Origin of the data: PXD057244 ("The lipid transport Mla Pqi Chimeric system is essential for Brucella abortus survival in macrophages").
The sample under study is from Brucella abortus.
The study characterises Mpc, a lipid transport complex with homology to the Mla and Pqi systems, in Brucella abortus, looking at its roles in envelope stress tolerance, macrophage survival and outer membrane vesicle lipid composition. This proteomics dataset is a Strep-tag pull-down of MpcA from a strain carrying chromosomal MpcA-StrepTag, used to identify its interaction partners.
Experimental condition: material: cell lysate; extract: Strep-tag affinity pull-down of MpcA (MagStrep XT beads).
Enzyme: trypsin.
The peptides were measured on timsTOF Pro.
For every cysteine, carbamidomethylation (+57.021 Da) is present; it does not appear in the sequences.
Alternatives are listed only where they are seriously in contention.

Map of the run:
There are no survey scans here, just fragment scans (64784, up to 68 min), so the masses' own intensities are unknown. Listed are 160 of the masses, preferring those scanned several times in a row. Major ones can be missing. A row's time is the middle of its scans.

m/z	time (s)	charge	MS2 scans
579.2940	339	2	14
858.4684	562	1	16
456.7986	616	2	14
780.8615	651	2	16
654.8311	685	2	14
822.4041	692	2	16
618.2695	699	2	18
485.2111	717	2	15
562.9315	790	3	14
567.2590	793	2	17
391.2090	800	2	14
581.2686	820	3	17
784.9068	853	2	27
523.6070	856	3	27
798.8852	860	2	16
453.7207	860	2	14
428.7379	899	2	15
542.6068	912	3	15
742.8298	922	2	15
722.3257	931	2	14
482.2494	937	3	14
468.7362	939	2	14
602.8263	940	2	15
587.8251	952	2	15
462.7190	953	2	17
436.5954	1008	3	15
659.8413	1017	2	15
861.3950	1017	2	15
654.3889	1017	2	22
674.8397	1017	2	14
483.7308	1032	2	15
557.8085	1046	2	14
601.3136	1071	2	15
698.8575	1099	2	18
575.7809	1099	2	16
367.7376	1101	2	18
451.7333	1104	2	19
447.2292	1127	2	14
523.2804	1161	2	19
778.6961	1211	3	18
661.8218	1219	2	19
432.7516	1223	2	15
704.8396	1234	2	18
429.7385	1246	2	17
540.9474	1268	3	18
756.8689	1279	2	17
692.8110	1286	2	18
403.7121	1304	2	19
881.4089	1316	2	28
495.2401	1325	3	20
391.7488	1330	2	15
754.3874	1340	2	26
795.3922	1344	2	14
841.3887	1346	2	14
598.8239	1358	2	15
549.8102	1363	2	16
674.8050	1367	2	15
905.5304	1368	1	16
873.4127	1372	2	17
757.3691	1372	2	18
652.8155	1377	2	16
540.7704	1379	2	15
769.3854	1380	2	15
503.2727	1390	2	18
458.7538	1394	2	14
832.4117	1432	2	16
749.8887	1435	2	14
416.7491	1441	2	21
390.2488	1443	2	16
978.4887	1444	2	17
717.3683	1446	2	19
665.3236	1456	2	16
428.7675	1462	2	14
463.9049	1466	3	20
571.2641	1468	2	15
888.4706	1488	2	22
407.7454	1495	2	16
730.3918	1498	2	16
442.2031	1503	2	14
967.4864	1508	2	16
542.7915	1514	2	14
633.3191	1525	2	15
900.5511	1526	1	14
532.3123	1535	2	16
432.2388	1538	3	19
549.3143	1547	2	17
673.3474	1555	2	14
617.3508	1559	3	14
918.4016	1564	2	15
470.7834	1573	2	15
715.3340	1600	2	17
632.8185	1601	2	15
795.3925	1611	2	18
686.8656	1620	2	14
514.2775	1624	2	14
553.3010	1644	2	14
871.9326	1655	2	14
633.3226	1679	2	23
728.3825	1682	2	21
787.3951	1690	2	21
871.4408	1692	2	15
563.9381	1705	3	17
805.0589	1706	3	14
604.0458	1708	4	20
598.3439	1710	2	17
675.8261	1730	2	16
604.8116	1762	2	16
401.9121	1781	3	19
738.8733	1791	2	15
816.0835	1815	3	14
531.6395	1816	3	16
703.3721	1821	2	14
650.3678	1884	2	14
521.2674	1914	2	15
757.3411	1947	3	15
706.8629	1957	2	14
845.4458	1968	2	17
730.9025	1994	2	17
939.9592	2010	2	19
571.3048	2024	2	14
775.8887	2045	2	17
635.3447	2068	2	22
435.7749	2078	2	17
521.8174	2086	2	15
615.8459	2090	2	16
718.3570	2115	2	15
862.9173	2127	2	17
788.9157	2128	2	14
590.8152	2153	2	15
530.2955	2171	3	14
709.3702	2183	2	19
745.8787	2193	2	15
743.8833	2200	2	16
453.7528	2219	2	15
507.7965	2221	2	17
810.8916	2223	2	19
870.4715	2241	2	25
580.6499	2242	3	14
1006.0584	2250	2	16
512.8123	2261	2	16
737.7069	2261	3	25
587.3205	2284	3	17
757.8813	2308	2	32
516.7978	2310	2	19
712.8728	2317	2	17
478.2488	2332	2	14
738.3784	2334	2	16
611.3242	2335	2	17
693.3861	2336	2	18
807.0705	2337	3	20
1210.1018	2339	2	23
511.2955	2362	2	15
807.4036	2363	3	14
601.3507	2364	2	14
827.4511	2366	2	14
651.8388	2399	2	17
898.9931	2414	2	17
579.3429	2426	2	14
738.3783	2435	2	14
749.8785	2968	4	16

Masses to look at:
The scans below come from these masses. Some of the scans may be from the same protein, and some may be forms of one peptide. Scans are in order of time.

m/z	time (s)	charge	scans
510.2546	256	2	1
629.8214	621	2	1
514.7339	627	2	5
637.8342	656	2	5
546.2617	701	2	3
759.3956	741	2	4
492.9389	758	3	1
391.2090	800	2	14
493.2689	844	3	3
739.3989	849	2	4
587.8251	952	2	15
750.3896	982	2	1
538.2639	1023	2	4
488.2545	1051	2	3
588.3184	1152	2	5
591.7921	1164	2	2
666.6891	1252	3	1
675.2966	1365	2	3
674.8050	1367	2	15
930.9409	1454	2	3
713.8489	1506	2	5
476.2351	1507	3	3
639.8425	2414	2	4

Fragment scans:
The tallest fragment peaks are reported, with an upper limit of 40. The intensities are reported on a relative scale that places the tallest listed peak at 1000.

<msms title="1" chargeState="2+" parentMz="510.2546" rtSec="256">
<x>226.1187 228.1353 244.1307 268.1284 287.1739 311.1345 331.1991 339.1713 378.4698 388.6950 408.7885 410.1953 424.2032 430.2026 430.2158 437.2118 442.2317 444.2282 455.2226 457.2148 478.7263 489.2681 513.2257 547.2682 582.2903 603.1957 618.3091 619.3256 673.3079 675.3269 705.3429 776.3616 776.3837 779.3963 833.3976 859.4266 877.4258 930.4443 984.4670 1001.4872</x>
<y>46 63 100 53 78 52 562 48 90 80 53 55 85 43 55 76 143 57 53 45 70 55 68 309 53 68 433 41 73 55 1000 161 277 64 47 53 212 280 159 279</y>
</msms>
Top candidate: AATASASEPSK 99%
Source protein: Biotin carboxyl carrier protein of acetyl-CoA carboxylase (accB, Q57DK2)
Assigned peaks: y7 = 705.3429; y3 = 331.1991; y6 = 618.3091; y5 = 547.2682; y10-H2O = 930.4443; y8 = 776.3837; y9 = 877.4258; y4-H2O = 442.2317; b3 = 244.1307; y8 2+ = 388.6950; y9-H2O 2+ = 430.2158; b6-H2O = 455.2226; y9-H2O = 859.4266; b3-H2O = 226.1187

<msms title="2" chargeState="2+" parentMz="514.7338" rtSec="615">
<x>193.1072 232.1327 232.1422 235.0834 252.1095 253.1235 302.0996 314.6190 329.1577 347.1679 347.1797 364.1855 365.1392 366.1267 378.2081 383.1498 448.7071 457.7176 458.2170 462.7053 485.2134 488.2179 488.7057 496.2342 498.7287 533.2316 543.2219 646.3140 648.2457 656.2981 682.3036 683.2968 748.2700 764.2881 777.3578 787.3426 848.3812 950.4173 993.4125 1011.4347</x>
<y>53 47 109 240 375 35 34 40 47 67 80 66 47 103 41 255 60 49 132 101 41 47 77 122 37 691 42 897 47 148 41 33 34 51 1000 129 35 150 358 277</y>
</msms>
Top candidate: unidentified

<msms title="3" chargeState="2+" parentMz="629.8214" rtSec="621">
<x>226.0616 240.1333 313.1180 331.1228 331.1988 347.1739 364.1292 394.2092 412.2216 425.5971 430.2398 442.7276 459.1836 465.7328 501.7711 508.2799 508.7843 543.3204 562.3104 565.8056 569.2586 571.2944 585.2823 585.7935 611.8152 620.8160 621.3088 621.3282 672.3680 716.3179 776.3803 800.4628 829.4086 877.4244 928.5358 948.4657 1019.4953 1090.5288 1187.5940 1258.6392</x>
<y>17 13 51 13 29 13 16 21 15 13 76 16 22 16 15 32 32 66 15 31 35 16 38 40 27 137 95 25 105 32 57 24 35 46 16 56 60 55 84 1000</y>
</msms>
Compared with scan 1, the neutral mass is about 239.13 Da heavier. The peaks in common include scan 1's y3, y8 and y9.
Top candidate: APAAATASASEPSK 99%
Source protein: Biotin carboxyl carrier protein of acetyl-CoA carboxylase (accB, Q57DK2)
Assigned peaks: precursor-H2O 2+ = 620.8160; precursor-NH3 2+ = 621.3088; y13 = 1187.5940; y11 = 1019.4953; y8 = 776.3803; y10 = 948.4657; y12 = 1090.5288; y9 = 877.4244; y13-NH3 2+ = 585.7935; y13-H2O 2+ = 585.2823; y3 = 331.1988; y10-H2O 2+ = 465.7328; internal-PAAAT = 412.2216; b3 = 240.1333

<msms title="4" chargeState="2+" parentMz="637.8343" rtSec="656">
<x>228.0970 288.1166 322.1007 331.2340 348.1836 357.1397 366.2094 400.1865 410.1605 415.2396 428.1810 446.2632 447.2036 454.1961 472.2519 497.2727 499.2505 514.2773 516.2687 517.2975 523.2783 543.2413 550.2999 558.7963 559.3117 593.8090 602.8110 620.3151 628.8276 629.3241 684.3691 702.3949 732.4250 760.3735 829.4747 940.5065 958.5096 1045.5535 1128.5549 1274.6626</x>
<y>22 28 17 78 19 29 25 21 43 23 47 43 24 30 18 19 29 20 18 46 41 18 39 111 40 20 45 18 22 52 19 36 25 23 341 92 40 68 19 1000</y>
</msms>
Top candidate: ASASEPSKADLAK 99%
Source protein: Biotin carboxyl carrier protein of acetyl-CoA carboxylase (accB, Q57DK2)
Assigned peaks: precursor = 1274.6626; y8 = 829.4747; y11 2+ = 558.7963; y9-H2O = 940.5065; y3 = 331.2340; y10 = 1045.5535; precursor-NH3 2+ = 629.3241; b5-H2O = 428.1810; y5 = 517.2975; y4 = 446.2632; y10 2+ = 523.2783; y9 = 958.5096; internal-PSKAD = 499.2505; internal-ASE = 288.1166; y7 = 732.4250; y8 2+ = 415.2396; precursor-H2O 2+ = 628.8276; y12-NH3 2+ = 593.8090; y10-H2O 2+ = 514.2773; b12 = 1128.5549; b6 = 543.2413

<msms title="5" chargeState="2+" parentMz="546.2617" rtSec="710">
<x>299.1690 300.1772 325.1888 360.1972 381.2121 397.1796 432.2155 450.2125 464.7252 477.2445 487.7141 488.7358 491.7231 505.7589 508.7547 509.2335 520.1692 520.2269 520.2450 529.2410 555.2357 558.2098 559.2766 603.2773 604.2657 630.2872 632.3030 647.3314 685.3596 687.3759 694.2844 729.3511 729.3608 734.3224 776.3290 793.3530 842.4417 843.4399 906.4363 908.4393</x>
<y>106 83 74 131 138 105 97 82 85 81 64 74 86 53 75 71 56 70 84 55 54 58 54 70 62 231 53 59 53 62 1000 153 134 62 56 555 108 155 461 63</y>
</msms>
Top candidate: GQLVM[+15.9949]DQER 99%
Source protein: Flagellar transcriptional regulator FtcR (bvrR, Q57AG9)
Assigned peaks: y5 = 694.2844; y6 = 793.3530; y7 = 906.4363; y5-CH4SO = 630.2872; y6-CH4SO = 729.3511; b4-NH3 = 381.2121; internal-LVM[+15.9949] = 360.1972; y7-CH4SO = 842.4417; b3 = 299.1690; y6 2+ = 397.1796; y8-NH3 2+ = 509.2335; internal-M[+15.9949]DQE = 520.1692; y6-NH3 = 776.3290; y4-H2O = 529.2410

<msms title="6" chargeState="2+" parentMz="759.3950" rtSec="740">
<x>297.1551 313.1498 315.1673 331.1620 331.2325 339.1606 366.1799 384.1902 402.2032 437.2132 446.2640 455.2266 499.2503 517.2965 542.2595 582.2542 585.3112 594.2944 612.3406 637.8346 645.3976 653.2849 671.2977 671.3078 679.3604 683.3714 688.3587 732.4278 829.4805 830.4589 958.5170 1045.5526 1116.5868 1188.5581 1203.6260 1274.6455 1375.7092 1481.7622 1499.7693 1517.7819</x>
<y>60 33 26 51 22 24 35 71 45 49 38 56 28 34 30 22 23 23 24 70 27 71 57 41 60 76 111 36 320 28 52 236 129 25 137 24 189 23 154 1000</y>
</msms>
Compared with scan 4, the neutral mass is about 243.12 Da heavier. Recurring here: scan 4's y3, y4, y5, y7, y8, y9 and y10.
Top candidate: AATASASEPSKADLAK 99%
Source protein: Biotin carboxyl carrier protein of acetyl-CoA carboxylase (accB, Q57DK2)
Assigned peaks: precursor = 1517.7819; y8 = 829.4805; y10 = 1045.5526; y14 = 1375.7092; y12 = 1203.6260; y11 = 1116.5868; y14 2+ = 688.3587; b5-H2O = 384.1902; y13 2+ = 637.8346; y14-H2O 2+ = 679.3604; b4-H2O = 297.1551; b8-H2O = 671.2977; b6-H2O = 455.2266; y9 = 958.5170; internal-ATAS = 331.1620; b5 = 402.2032; y4 = 446.2640; y7 = 732.4278; y5 = 517.2965; b7-H2O = 542.2595; internal-PSKAD = 499.2503; y6 = 645.3976; b4 = 315.1673; internal-PSKADL = 612.3406; y13 = 1274.6455; y3 = 331.2325

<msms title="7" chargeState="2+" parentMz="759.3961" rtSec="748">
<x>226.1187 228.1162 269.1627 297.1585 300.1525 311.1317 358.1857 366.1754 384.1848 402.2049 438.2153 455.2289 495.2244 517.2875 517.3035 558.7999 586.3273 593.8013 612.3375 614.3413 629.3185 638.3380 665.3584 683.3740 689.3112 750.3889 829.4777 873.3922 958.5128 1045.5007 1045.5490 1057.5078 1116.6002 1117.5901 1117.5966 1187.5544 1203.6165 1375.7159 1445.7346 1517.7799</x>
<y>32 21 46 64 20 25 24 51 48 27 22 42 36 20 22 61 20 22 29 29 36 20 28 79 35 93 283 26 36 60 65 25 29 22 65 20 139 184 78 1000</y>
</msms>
Same precursor as scan 6 and at about the same time. The peaks in common include scan 6's b5, y5, y8, y9, y10, y11, y12 and y14.
Top candidate: AATASASEPSKADLAK 99%
Source protein: Biotin carboxyl carrier protein of acetyl-CoA carboxylase (accB, Q57DK2)
Assigned peaks: precursor = 1517.7799; y8 = 829.4777; y14 = 1375.7159; y12 = 1203.6165; precursor-H2O 2+ = 750.3889; y10 = 1045.5490; b4-H2O = 297.1585; y11 2+ = 558.7999; b5-H2O = 384.1848; b6-H2O = 455.2289; y9 = 958.5128; y13-NH3 2+ = 629.3185; b8 = 689.3112; b3-H2O = 226.1187; y11 = 1116.6002; internal-PSKADL = 612.3375; b5 = 402.2049; b10 = 873.3922; y12-NH3 2+ = 593.8013; y5 = 517.3035; b13 = 1187.5544

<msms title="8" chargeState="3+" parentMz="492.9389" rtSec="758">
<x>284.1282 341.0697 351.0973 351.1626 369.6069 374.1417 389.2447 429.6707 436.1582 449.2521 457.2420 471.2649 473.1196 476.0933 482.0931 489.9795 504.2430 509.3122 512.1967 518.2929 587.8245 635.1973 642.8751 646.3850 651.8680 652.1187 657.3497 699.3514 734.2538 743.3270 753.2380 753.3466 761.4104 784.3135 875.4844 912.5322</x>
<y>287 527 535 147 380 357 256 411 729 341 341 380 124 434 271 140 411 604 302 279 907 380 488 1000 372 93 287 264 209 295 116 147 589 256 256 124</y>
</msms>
Top candidate: SSKNSVIDKETIR 99%
Source protein: Biotin carboxyl carrier protein of acetyl-CoA carboxylase (accB, Q57DK2)
Assigned peaks: y5 = 646.3850; y10 2+ = 587.8245; y6 = 761.4104; y11-H2O 2+ = 642.8751; b5 = 504.2430; b9-H2O 2+ = 471.2649; y11 2+ = 651.8680; y4 = 518.2929; b7-NH3 = 699.3514; y3 = 389.2447

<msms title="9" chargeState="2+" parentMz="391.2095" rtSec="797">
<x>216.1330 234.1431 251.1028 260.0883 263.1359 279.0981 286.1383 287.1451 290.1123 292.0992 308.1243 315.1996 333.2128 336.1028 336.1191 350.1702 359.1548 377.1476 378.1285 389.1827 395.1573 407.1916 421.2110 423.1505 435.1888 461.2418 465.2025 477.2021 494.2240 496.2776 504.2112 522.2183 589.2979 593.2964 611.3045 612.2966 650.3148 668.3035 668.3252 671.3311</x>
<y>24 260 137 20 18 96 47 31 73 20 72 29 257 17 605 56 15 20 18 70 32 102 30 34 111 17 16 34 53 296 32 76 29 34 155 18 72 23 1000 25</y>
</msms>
Top candidate: LGDYVSK 99%
Source protein: Bacterioferritin (bfr, F8WJU0)
Assigned peaks: y6 = 668.3252; internal-GDY = 336.1191; y4 = 496.2776; y2 = 234.1431; y3 = 333.2128; y5 = 611.3045; internal-DY-CO = 251.1028; internal-GDYV = 435.1888; internal-DY = 279.0981; y6-H2O = 650.3148; internal-YVS = 350.1702; b3 = 286.1383; y5-H2O = 593.2964; y3-H2O = 315.1996; y2-H2O = 216.1330

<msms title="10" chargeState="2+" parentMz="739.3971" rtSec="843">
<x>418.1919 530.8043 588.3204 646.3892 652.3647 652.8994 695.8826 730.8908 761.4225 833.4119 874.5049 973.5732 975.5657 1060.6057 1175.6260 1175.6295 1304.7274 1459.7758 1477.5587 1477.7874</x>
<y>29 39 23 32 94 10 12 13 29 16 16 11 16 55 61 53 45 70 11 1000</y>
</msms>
Relative to scan 8, the neutral mass is about 0.98 Da heavier. Recurring here: scan 8's y5 and y6. Moved by the same mass, divided by the ion's charge: that scan's y10 2+ to 588.3204, y11 2+ to 652.3647.
Top candidate: SSKN[+0.9840]SVIDKETIR 99%
Source protein: Biotin carboxyl carrier protein of acetyl-CoA carboxylase (accB, Q57DK2)
Assigned peaks: precursor = 1477.7874; y11 2+ = 652.3647; y10 = 1175.6260; y9 = 1060.6057; y9 2+ = 530.8043; y5 = 646.3892; b4 = 418.1919; y6 = 761.4225; y10 2+ = 588.3204; y7 = 874.5049; precursor-NH3 2+ = 730.8908; y12 2+ = 695.8826; y8 = 973.5732

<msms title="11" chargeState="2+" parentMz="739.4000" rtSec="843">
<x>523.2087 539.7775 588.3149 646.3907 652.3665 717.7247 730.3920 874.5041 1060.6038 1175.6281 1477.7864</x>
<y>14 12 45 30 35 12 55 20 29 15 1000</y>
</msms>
Same precursor as scan 10 and at about the same time. The peaks in common include scan 10's y5, y7, y9, y10, y10 2+ and y11 2+.
Top candidate: SSKN[+0.9840]SVIDKETIR 90%
Source protein: Biotin carboxyl carrier protein of acetyl-CoA carboxylase (accB, Q57DK2)
Assigned peaks: precursor = 1477.7864; precursor-H2O 2+ = 730.3920; y10 2+ = 588.3149; y11 2+ = 652.3665; y5 = 646.3907; y9 = 1060.6038; y7 = 874.5041; y10 = 1175.6281

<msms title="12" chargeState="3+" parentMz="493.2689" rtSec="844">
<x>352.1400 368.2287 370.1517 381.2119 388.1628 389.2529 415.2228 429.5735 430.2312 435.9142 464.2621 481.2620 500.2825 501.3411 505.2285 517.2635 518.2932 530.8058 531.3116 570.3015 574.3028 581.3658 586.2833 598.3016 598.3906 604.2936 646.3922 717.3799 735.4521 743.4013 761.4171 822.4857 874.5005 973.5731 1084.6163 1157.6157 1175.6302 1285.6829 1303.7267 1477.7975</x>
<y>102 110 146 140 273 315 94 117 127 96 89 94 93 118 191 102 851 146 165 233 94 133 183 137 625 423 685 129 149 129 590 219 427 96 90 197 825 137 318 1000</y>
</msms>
The same neutral mass as scan 11, in a different charge state and at about the same time. Shared peaks include that scan's y5, y7 and y10.
Top candidate: SSKN[+0.9840]SVIDKETIR 98%
Source protein: Biotin carboxyl carrier protein of acetyl-CoA carboxylase (accB, Q57DK2)
Assigned peaks: precursor = 1477.7975; y4 = 518.2932; y10 = 1175.6302; y5 = 646.3922; y6 = 761.4171; y7 = 874.5005; b6 = 604.2936; y11 = 1303.7267; y3 = 389.2529; y10-H2O = 1157.6157; b5 = 505.2285; b6-H2O = 586.2833; y9 2+ isotope = 531.3116; y9 2+ = 530.8058; y6 2+ = 381.2119; y6-H2O = 743.4013; b7 = 717.3799; internal-KN[+0.9840]SV = 430.2312; y8 = 973.5731; internal-N[+0.9840]SVI = 415.2228; y4-H2O = 500.2825

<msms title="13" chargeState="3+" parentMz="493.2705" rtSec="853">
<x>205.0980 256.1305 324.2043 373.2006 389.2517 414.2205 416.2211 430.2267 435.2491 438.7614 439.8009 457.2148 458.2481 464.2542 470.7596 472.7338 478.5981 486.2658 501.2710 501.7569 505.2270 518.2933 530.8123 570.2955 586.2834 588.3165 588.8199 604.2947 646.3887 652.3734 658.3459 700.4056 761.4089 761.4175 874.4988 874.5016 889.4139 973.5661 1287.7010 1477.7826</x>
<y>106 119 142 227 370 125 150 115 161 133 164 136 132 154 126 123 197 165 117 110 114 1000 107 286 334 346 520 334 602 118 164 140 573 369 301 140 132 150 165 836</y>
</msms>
The same neutral mass as scan 11, in a different charge state and at about the same time. The peaks in common include scan 11's y5, y7, y10 2+ and y11 2+.
Top candidate: SSKN[+0.9840]SVIDKETIR 98%
Source protein: Biotin carboxyl carrier protein of acetyl-CoA carboxylase (accB, Q57DK2)
Assigned peaks: y4 = 518.2933; precursor = 1477.7826; y5 = 646.3887; y3 = 389.2517; y6 = 761.4175; y10 2+ = 588.3165; b6-H2O = 586.2834; b6 = 604.2947; y7 = 874.4988; y11 3+ = 435.2491; y12 3+ = 464.2542; y8 = 973.5661; y11 2+ = 652.3734; y4-NH3 = 501.2710; b5 = 505.2270

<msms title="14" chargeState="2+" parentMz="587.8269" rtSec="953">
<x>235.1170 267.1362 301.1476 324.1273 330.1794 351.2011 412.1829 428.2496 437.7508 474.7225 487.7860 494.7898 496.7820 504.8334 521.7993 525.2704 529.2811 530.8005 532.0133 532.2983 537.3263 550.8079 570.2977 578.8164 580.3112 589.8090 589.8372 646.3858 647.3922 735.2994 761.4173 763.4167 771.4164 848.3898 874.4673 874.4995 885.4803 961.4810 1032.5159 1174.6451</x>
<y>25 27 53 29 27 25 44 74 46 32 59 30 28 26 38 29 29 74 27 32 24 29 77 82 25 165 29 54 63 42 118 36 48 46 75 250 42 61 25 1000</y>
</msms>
Relative to scan 10, the neutral mass is about 303.14 Da lighter. Shared peaks include scan 10's y5, y6, y7 and y9 2+.
Top candidate: NSVIDKETIR 90%
Source protein: Biotin carboxyl carrier protein of acetyl-CoA carboxylase (accB, Q57DK2)
Assigned peaks: y7 = 874.4995; y6 = 761.4173; precursor-H2O 2+ = 578.8164; y9 2+ = 530.8005; y5 = 646.3858; b3 = 301.1476; y7 2+ = 437.7508; y9-H2O 2+ = 521.7993

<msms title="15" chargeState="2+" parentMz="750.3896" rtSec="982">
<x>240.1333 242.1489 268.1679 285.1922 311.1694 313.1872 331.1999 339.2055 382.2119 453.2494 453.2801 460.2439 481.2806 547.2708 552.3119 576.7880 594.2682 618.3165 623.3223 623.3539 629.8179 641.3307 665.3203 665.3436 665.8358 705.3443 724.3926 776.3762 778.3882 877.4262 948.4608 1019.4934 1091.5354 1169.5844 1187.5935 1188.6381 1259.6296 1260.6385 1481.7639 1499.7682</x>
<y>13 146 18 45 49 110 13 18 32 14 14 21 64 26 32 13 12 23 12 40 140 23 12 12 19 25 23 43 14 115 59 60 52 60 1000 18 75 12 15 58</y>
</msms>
Relative to scan 3, this peptide measures about 241.14 Da heavier. Recurring here: that scan's y3, y8, y9, y10, y11 and y13. Shifted by that mass: that scan's b3 to 481.2806 (b6 here).
Top candidate: AVAAPAAATASASEPSK 99%
Source protein: Biotin carboxyl carrier protein of acetyl-CoA carboxylase (accB, Q57DK2)
Assigned peaks: y13 = 1187.5935; b3 = 242.1489; y14 2+ = 629.8179; y9 = 877.4262; b4 = 313.1872; b6 = 481.2806; b14 = 1169.5844; y11 = 1019.4934; y10 = 948.4608; precursor = 1499.7682; internal-AAPA = 311.1694; a4 = 285.1922; y8 = 776.3762; b8 = 623.3539; b7 = 552.3119; y5 = 547.2708; y7 = 705.3443; y6 = 618.3165; b9 = 724.3926; y4 = 460.2439; internal-VAAP = 339.2055; a6 = 453.2801; y3 = 331.1999; internal-AAP = 240.1333; y15 2+ = 665.3436

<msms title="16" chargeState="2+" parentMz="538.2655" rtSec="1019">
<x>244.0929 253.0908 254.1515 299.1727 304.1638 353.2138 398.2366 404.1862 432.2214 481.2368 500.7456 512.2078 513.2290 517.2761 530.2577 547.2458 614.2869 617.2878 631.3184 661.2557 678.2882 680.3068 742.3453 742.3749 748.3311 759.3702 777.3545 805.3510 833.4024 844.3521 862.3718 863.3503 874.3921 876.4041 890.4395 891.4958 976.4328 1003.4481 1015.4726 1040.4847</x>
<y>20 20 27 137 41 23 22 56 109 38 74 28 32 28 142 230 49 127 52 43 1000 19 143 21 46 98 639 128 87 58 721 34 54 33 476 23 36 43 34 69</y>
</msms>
Compared with scan 5, the neutral mass is about 15.99 Da lighter. Shared peaks include that scan's b3. Moved by the same mass: that scan's y5 to 678.2882, y6 to 777.3545, y7 to 890.4395.
Top candidate: GQLVMDQER 99%
Source protein: Flagellar transcriptional regulator FtcR (bvrR, Q57AG9)
Assigned peaks: y5 = 678.2882; y6 = 777.3545; y7 = 890.4395; y4 = 547.2458; b3 = 299.1727; y3 = 432.2214; y8-H2O 2+ = 500.7456; y5-NH3 = 661.2557; y2 = 304.1638; b4 = 398.2366; internal-DQ = 244.0929
Likely interfering peptide: TLGGMSPEER, 2+, precursor 538.76. Ions: y4 = 530.2577; y5 = 617.2878; y6 = 748.3311; y7 = 805.3510; y8 = 862.3718

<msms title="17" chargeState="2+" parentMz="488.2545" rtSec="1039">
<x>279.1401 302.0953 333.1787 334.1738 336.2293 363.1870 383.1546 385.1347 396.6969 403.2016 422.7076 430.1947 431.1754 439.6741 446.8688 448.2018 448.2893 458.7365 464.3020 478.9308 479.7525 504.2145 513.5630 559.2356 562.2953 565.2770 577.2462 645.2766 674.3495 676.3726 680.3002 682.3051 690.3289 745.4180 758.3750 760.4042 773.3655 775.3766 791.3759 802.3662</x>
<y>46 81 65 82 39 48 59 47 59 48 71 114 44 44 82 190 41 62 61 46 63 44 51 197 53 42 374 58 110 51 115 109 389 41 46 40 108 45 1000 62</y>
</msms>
Top candidate: unknown

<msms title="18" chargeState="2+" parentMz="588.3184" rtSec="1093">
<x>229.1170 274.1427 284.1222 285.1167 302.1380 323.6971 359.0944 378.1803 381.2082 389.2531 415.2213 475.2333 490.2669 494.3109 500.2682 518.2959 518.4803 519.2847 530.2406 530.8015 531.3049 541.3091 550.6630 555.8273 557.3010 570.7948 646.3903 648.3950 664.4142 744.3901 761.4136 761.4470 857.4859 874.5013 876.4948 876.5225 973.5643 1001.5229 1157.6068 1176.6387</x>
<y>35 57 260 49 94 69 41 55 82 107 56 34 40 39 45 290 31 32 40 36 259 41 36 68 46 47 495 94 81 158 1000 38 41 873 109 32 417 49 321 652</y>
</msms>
Relative to scan 14, this peptide measures about 0.98 Da heavier. Shared peaks include scan 14's y5, y6, y7 and y9 2+. Moved by the same mass: that scan's b3 to 302.1380.
Top candidate: N[+0.9840]SVIDKETIR 95%
Source protein: Biotin carboxyl carrier protein of acetyl-CoA carboxylase (accB, Q57DK2)
Assigned peaks: y6 = 761.4136; y7 = 874.5013; y5 = 646.3903; y8 = 973.5643; y4 = 518.2959; b3-H2O = 284.1222; y6-NH3 = 744.3901; y3 = 389.2531; b3 = 302.1380; y6 2+ = 381.2082; y5 2+ = 323.6971; a3 = 274.1427; b4 = 415.2213; b9 = 1001.5229; y7-NH3 = 857.4859; b5 = 530.2406; y9 2+ = 530.8015; internal-ID = 229.1170

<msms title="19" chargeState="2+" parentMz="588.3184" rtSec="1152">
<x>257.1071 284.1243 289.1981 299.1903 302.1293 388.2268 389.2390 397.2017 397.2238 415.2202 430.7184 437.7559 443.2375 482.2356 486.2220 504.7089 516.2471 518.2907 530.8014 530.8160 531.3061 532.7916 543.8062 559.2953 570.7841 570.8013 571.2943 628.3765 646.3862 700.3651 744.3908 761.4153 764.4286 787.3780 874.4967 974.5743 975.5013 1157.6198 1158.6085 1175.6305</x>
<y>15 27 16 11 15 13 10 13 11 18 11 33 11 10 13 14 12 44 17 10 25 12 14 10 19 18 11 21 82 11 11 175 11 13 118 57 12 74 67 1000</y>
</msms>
Same precursor as scan 18. Recurring here: that scan's b3, b4, y4, y5, y6, y7 and y9 2+.
Top candidate: N[+0.9840]SVIDKETIR 99%
Source protein: Biotin carboxyl carrier protein of acetyl-CoA carboxylase (accB, Q57DK2)
Assigned peaks: precursor = 1175.6305; y6 = 761.4153; y7 = 874.4967; y5 = 646.3862; y4 = 518.2907; y7 2+ = 437.7559; b3-H2O = 284.1243; y5-H2O = 628.3765; b4 = 415.2202; y9 2+ = 530.8014; b3 = 302.1293; b4-H2O = 397.2017; b7 = 787.3780; y6-NH3 = 744.3908

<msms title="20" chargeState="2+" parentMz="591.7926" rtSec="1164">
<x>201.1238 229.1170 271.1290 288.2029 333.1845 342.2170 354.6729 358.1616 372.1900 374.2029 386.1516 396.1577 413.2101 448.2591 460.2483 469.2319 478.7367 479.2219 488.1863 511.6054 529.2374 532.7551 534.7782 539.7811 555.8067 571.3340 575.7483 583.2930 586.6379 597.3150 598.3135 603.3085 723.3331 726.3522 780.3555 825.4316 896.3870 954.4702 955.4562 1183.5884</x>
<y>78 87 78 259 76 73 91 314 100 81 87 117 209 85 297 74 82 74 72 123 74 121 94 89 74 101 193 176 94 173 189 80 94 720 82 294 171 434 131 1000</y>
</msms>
Top candidate: DIEVEHGDLR 99%
Source protein: Biotin carboxyl carrier protein of acetyl-CoA carboxylase (accB, Q57DK2)
Assigned peaks: y6 = 726.3522; y8 = 954.4702; b3 = 358.1616; y4 = 460.2483; y7 = 825.4316; y2 = 288.2029; y7 2+ = 413.2101; y5 = 597.3150; b6 = 723.3331; y6-H2O 2+ = 354.6729; b2 = 229.1170; b7 = 780.3555; a2 = 201.1238

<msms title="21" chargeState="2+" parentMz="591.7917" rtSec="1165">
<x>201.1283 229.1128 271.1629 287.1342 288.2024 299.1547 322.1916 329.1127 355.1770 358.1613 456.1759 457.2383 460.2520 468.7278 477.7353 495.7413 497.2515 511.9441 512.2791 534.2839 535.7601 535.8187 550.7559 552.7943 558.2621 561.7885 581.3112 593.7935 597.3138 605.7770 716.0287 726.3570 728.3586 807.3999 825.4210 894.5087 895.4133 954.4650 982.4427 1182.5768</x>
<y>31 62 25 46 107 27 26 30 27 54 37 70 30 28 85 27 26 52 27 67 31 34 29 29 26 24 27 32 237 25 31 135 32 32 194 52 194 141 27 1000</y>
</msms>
Same precursor as scan 20 and at about the same time. The peaks in common include scan 20's b3, y2, y4, y5, y6, y7 and y8.
Top candidate: DIEVEHGDLR 99%
Source protein: Biotin carboxyl carrier protein of acetyl-CoA carboxylase (accB, Q57DK2)
Assigned peaks: precursor = 1182.5768; y5 = 597.3138; y7 = 825.4210; y8 = 954.4650; y6 = 726.3570; y2 = 288.2024; y8 2+ = 477.7353; b4 = 457.2383; y9 2+ = 534.2839; b3 = 358.1613; y7-H2O = 807.3999; y4 = 460.2520; y8-H2O 2+ = 468.7278; y5 2+ = 299.1547

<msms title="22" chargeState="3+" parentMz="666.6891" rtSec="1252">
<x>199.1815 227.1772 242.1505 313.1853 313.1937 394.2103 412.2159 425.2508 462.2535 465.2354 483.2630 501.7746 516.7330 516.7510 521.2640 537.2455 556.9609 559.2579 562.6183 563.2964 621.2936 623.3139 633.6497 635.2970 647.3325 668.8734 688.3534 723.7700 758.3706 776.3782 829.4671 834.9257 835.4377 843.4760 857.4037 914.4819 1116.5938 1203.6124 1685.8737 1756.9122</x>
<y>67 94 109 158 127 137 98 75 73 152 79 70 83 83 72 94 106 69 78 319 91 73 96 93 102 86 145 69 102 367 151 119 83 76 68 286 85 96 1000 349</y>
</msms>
Against scan 7, this peptide measures about 480.27 Da heavier. Shared peaks include scan 7's y8, y11 and y12.
Top candidate: AVAAPAAATASASEPSKADLAK 90%
Source protein: Biotin carboxyl carrier protein of acetyl-CoA carboxylase (accB, Q57DK2)
Assigned peaks: y18 = 1685.8737; y19 = 1756.9122; y20 2+ = 914.4819; b4 = 313.1853; y8 = 829.4671; y14 2+ = 688.3534; y18-NH3 2+ = 834.9257; b3 = 242.1505; y12 = 1203.6124; y11 = 1116.5938

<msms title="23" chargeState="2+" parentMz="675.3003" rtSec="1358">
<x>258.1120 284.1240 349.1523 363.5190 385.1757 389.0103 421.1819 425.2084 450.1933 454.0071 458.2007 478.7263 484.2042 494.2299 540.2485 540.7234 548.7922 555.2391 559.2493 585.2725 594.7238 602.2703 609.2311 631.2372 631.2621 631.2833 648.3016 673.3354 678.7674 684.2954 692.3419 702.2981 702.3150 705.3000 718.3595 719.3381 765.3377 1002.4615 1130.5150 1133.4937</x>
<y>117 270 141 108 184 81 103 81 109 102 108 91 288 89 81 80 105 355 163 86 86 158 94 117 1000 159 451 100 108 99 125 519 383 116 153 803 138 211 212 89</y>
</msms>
Top candidate: YGQLN[+0.9840]AAPADEAE 50%
Source protein: Bacterioferritin (bfr, F8WJU0), if the peptide is right
Assigned peaks: y6 = 631.2621; b7 = 719.3381; y7 = 702.2981; b6 = 648.3016; b7-NH3 = 702.3150; internal-PADEA = 484.2042; internal-PAD = 284.1240; b10 = 1002.4615; b5-H2O = 559.2493; b3 = 349.1523; internal-N[+0.9840]AA = 258.1120

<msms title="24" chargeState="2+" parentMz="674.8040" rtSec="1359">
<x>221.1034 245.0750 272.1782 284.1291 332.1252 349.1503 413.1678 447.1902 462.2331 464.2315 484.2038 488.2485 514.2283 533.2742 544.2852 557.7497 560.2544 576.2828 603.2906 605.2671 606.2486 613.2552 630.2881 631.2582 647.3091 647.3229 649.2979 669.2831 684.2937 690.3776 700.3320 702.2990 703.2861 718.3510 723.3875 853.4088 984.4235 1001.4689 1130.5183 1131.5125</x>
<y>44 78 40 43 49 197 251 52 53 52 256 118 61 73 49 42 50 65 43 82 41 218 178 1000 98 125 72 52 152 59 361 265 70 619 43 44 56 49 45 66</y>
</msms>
Top candidate: YGQLNAAPADEAE 99%
Source protein: Bacterioferritin (bfr, F8WJU0)
Assigned peaks: y6 = 631.2582; b7 = 718.3510; b7-H2O = 700.3320; y7 = 702.2990; internal-PADEA = 484.2038; internal-PADE = 413.1678; y6-H2O = 613.2552; b3 = 349.1503; b6-NH3 = 630.2881; y7-H2O = 684.2937; b6 = 647.3091; internal-DE = 245.0750; b5 = 576.2828; b10-NH3 = 984.4235; b4 = 462.2331; b3-NH3 = 332.1252; b10 = 1001.4689; b11 = 1130.5183

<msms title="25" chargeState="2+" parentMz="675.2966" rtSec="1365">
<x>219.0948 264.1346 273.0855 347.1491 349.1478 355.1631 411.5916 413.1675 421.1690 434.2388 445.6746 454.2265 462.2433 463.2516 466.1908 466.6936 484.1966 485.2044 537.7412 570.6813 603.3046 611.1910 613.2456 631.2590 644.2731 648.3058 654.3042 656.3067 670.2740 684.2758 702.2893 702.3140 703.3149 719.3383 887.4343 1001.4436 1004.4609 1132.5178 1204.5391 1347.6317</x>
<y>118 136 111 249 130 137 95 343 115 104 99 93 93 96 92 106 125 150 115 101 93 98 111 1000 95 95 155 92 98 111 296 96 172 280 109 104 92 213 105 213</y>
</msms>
Relative to scan 24, the neutral mass is about 0.99 Da heavier. The peaks in common include scan 24's b3, b4, y6 and y7. Shifted by that mass: scan 24's b6 to 648.3058, b7 to 719.3383.
Top candidate: YGQLN[+0.9840]AAPADEAE 95%
Source protein: Bacterioferritin (bfr, F8WJU0)
Assigned peaks: y6 = 631.2590; internal-PADE = 413.1675; y7 = 702.2893; b7 = 719.3383; internal-N[+0.9840]AAP = 355.1631; b3 = 349.1478; y2 = 219.0948; y6-H2O = 613.2456; y7-H2O = 684.2758; b9 = 887.4343; a4 = 434.2388; y10 = 1001.4436; b7-NH3 = 702.3140; b6 = 648.3058; b4 = 462.2433

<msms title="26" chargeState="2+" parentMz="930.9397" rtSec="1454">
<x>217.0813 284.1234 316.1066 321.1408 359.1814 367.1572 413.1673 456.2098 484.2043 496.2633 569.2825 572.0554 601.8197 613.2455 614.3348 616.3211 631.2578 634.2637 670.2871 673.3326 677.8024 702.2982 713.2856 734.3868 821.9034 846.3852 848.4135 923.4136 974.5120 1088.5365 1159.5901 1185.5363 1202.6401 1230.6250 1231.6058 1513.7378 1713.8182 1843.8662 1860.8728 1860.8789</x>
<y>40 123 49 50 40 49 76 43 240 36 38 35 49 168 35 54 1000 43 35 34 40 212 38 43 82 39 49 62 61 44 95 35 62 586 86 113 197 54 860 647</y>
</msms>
Compared with scan 24, this peptide measures about 512.27 Da heavier. Recurring here: scan 24's y6 and y7. Shifted by that mass: scan 24's b4 to 974.5120 (b9 here), b5 to 1088.5365 (b10 here), b6 to 1159.5901 (b11 here), b7 to 1230.6250 (b12 here), b10 to 1513.7378 (b15 here).
Top candidate: IGGERYGQLNAAPADEAE 90%
Source protein: Bacterioferritin (bfr, F8WJU0)
Assigned peaks: y6 = 631.2578; precursor = 1860.8728; b12 = 1230.6250; internal-PADEA = 484.2043; y7 = 702.2982; b17 = 1713.8182; y6-H2O = 613.2455; internal-PAD = 284.1234; b15 = 1513.7378; b11 = 1159.5901; b16 2+ = 821.9034; internal-PADE = 413.1673; b9 = 974.5120; b17-H2O 2+ = 848.4135; b10 = 1088.5365; y12 = 1185.5363

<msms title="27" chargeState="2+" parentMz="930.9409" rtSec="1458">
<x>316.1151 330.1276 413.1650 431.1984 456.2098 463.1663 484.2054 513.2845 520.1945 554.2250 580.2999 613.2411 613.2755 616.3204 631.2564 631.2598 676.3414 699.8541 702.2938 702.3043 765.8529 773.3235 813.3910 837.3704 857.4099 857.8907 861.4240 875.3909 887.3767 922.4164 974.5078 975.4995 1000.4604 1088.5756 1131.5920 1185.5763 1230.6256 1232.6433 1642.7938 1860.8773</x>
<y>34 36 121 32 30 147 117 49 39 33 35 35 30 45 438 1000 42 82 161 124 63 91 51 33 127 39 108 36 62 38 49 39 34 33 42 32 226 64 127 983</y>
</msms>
Same precursor as scan 26 and at about the same time. Shared peaks include that scan's b9, b12, y6 and y7.
Top candidate: IGGERYGQLNAAPADEAE 99%
Source protein: Bacterioferritin (bfr, F8WJU0)
Assigned peaks: precursor = 1860.8773; y6 = 631.2564; b12 = 1230.6256; y7 = 702.2938; y4 = 463.1663; b17 2+ = 857.4099; b16 = 1642.7938; internal-PADE = 413.1650; internal-PADEA = 484.2054; b8 = 861.4240; y8 = 773.3235; b14 2+ = 699.8541; y9 = 887.3767; b16-NH3 2+ = 813.3910; b9 = 974.5078; b5 = 513.2845; b6 = 676.3414; precursor-NH3 2+ = 922.4164; y3-H2O = 330.1276; b11 2+ = 580.2999; y6-H2O = 613.2411; internal-ADE = 316.1151; y10 = 1000.4604; y16-NH3 2+ = 837.3704

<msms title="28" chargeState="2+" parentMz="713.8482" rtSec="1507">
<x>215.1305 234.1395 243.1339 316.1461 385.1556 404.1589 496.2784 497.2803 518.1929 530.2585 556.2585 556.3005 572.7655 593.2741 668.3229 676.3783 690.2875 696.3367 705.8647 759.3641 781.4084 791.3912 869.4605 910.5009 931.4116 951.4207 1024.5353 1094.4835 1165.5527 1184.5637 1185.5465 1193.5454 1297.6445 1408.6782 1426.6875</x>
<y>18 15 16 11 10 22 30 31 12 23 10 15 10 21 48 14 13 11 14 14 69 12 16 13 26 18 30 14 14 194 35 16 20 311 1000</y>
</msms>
Relative to scan 9, this peptide measures about 645.28 Da heavier. The peaks in common include scan 9's y4 and y6. Shifted by that mass: scan 9's b3 to 931.4116 (b8 here).
Top candidate: EICDKLGDYVSK 99%
Source protein: Bacterioferritin (bfr, F8WJU0)
Assigned peaks: precursor = 1426.6875; y10 = 1184.5637; y7 = 781.4084; y6 = 668.3229; y4 = 496.2784; y9 = 1024.5353; b8 = 931.4116; internal-CDK = 404.1589; y11 = 1297.6445; b2 = 243.1339; b10 = 1193.5454; a10 = 1165.5527; b9 = 1094.4835; b6 = 759.3641; b4 = 518.1929; b3-H2O = 385.1556

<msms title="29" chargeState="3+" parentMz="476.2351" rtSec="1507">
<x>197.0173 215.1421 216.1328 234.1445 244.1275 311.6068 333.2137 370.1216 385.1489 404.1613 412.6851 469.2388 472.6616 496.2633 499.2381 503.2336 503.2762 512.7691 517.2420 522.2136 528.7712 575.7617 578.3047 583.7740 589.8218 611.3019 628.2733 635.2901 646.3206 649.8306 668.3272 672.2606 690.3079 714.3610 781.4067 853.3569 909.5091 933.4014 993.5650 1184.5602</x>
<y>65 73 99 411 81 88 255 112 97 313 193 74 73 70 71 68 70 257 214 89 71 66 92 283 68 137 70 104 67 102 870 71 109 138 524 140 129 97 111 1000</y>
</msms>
The same neutral mass as scan 28, in a different charge state and at about the same time. Recurring here: scan 28's y6, y7 and y10.
Top candidate: EICDKLGDYVSK 99%
Source protein: Bacterioferritin (bfr, F8WJU0)
Assigned peaks: y10 = 1184.5602; y6 = 668.3272; y7 = 781.4067; y2 = 234.1445; internal-CDK = 404.1613; y10-H2O 2+ = 583.7740; y9 2+ = 512.7691; y3 = 333.2137; internal-ICDK = 517.2420; y5 = 611.3019; y8 = 909.5091; y2-H2O = 216.1328; b3-H2O = 385.1489; internal-DK = 244.1275; a2 = 215.1421; b5-H2O = 628.2733

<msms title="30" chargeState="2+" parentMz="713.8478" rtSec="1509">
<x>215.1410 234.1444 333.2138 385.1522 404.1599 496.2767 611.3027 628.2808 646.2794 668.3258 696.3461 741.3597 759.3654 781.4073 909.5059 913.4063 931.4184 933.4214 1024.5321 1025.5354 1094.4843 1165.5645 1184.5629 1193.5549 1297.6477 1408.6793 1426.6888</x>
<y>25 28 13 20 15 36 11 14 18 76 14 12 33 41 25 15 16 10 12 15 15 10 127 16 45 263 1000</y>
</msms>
The same precursor as scan 28 and at about the same time. Recurring here: that scan's b9, b10, y4, y6, y7, y9, y10 and y11.
Top candidate: EICDKLGDYVSK 99%
Source protein: Bacterioferritin (bfr, F8WJU0)
Assigned peaks: precursor = 1426.6888; y10 = 1184.5629; y6 = 668.3258; y11 = 1297.6477; y7 = 781.4073; y4 = 496.2767; b6 = 759.3654; y2 = 234.1444; y8 = 909.5059; a2 = 215.1410; b3-H2O = 385.1522; b10 = 1193.5549; b8 = 931.4184; b9 = 1094.4843; b8-H2O = 913.4063; internal-CDK = 404.1599; b5-H2O = 628.2808; y3 = 333.2138; b6-H2O = 741.3597; y9 = 1024.5321; y5 = 611.3027; a10 = 1165.5645

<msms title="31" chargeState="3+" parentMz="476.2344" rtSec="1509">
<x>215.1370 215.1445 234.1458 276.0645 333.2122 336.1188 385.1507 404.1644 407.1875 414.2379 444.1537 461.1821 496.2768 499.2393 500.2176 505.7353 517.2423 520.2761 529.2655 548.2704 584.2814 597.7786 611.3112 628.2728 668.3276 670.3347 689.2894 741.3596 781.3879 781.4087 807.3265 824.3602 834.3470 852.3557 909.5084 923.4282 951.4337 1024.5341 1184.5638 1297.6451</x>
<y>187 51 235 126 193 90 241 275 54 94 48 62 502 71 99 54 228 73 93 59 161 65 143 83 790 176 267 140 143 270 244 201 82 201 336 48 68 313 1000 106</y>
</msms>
The same neutral mass as scan 30, at another charge and at about the same time. The peaks in common include scan 30's y4, y5, y6, y7, y8, y9, y10 and y11.
Top candidate: EICDKLGDYVSK 99%
Source protein: Bacterioferritin (bfr, F8WJU0)
Assigned peaks: y10 = 1184.5638; y6 = 668.3276; y4 = 496.2768; y8 = 909.5084; y9 = 1024.5341; y7 = 781.4087; b3-H2O = 385.1507; y2 = 234.1458; internal-ICDK = 517.2423; y3 = 333.2122; a2 = 215.1370; y10-NH3 2+ = 584.2814; y5 = 611.3112; b6-H2O = 741.3596; internal-CD = 276.0645; y11 = 1297.6451; internal-DKLG = 414.2379; internal-GDY = 336.1188; b5-H2O = 628.2728

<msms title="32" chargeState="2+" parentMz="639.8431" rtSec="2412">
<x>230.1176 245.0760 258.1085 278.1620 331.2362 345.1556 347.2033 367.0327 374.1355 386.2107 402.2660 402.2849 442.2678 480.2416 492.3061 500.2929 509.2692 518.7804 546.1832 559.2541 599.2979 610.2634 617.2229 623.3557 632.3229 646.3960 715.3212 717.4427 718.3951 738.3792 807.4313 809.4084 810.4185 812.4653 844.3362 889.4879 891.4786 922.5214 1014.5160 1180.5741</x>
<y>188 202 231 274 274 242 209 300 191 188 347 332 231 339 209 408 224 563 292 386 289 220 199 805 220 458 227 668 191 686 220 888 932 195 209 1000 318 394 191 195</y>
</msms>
Top candidate: no peptide assigned

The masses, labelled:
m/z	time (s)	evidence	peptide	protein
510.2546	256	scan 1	AATASASEPSK	accB
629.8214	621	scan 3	APAAATASASEPSK	accB
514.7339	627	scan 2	unlabelled	-
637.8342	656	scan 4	ASASEPSKADLAK	accB
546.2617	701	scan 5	GQLVM[+15.9949]DQER	bvrR
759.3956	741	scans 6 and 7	AATASASEPSKADLAK	accB
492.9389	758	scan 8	SSKNSVIDKETIR	accB
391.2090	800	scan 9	LGDYVSK	bfr
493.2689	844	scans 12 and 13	SSKN[+0.9840]SVIDKETIR	accB
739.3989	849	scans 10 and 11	SSKN[+0.9840]SVIDKETIR	accB
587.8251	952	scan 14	NSVIDKETIR	accB
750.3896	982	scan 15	AVAAPAAATASASEPSK	accB
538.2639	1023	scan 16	GQLVMDQER	bvrR
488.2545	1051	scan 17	unlabelled	-
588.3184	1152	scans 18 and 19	N[+0.9840]SVIDKETIR	accB
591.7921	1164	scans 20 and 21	DIEVEHGDLR	accB
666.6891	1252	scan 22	AVAAPAAATASASEPSKADLAK	accB
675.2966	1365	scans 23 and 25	YGQLN[+0.9840]AAPADEAE	bfr
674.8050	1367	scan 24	YGQLNAAPADEAE	bfr
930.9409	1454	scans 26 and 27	IGGERYGQLNAAPADEAE	bfr
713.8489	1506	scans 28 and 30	EICDKLGDYVSK	bfr
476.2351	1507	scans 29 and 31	EICDKLGDYVSK	bfr
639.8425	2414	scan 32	unlabelled	-

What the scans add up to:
- Scans 1, 3, 4, 6, 7, 8, 10, 11, 12, 13, 14, 15, 18, 19, 20, 21 and 22: 9 peptides of Biotin carboxyl carrier protein of acetyl-CoA carboxylase (accB, Q57DK2). These scans cover residues 2-14, 27-36 and 59-80 of its 156 residues.
- Scans 9, 24, 25, 26, 27, 28, 29, 30 and 31: 4 peptides of Bacterioferritin (bfr, F8WJU0). These scans cover residues 106-117 and 144-161 of its 161 residues. Scan 23 may belong here too.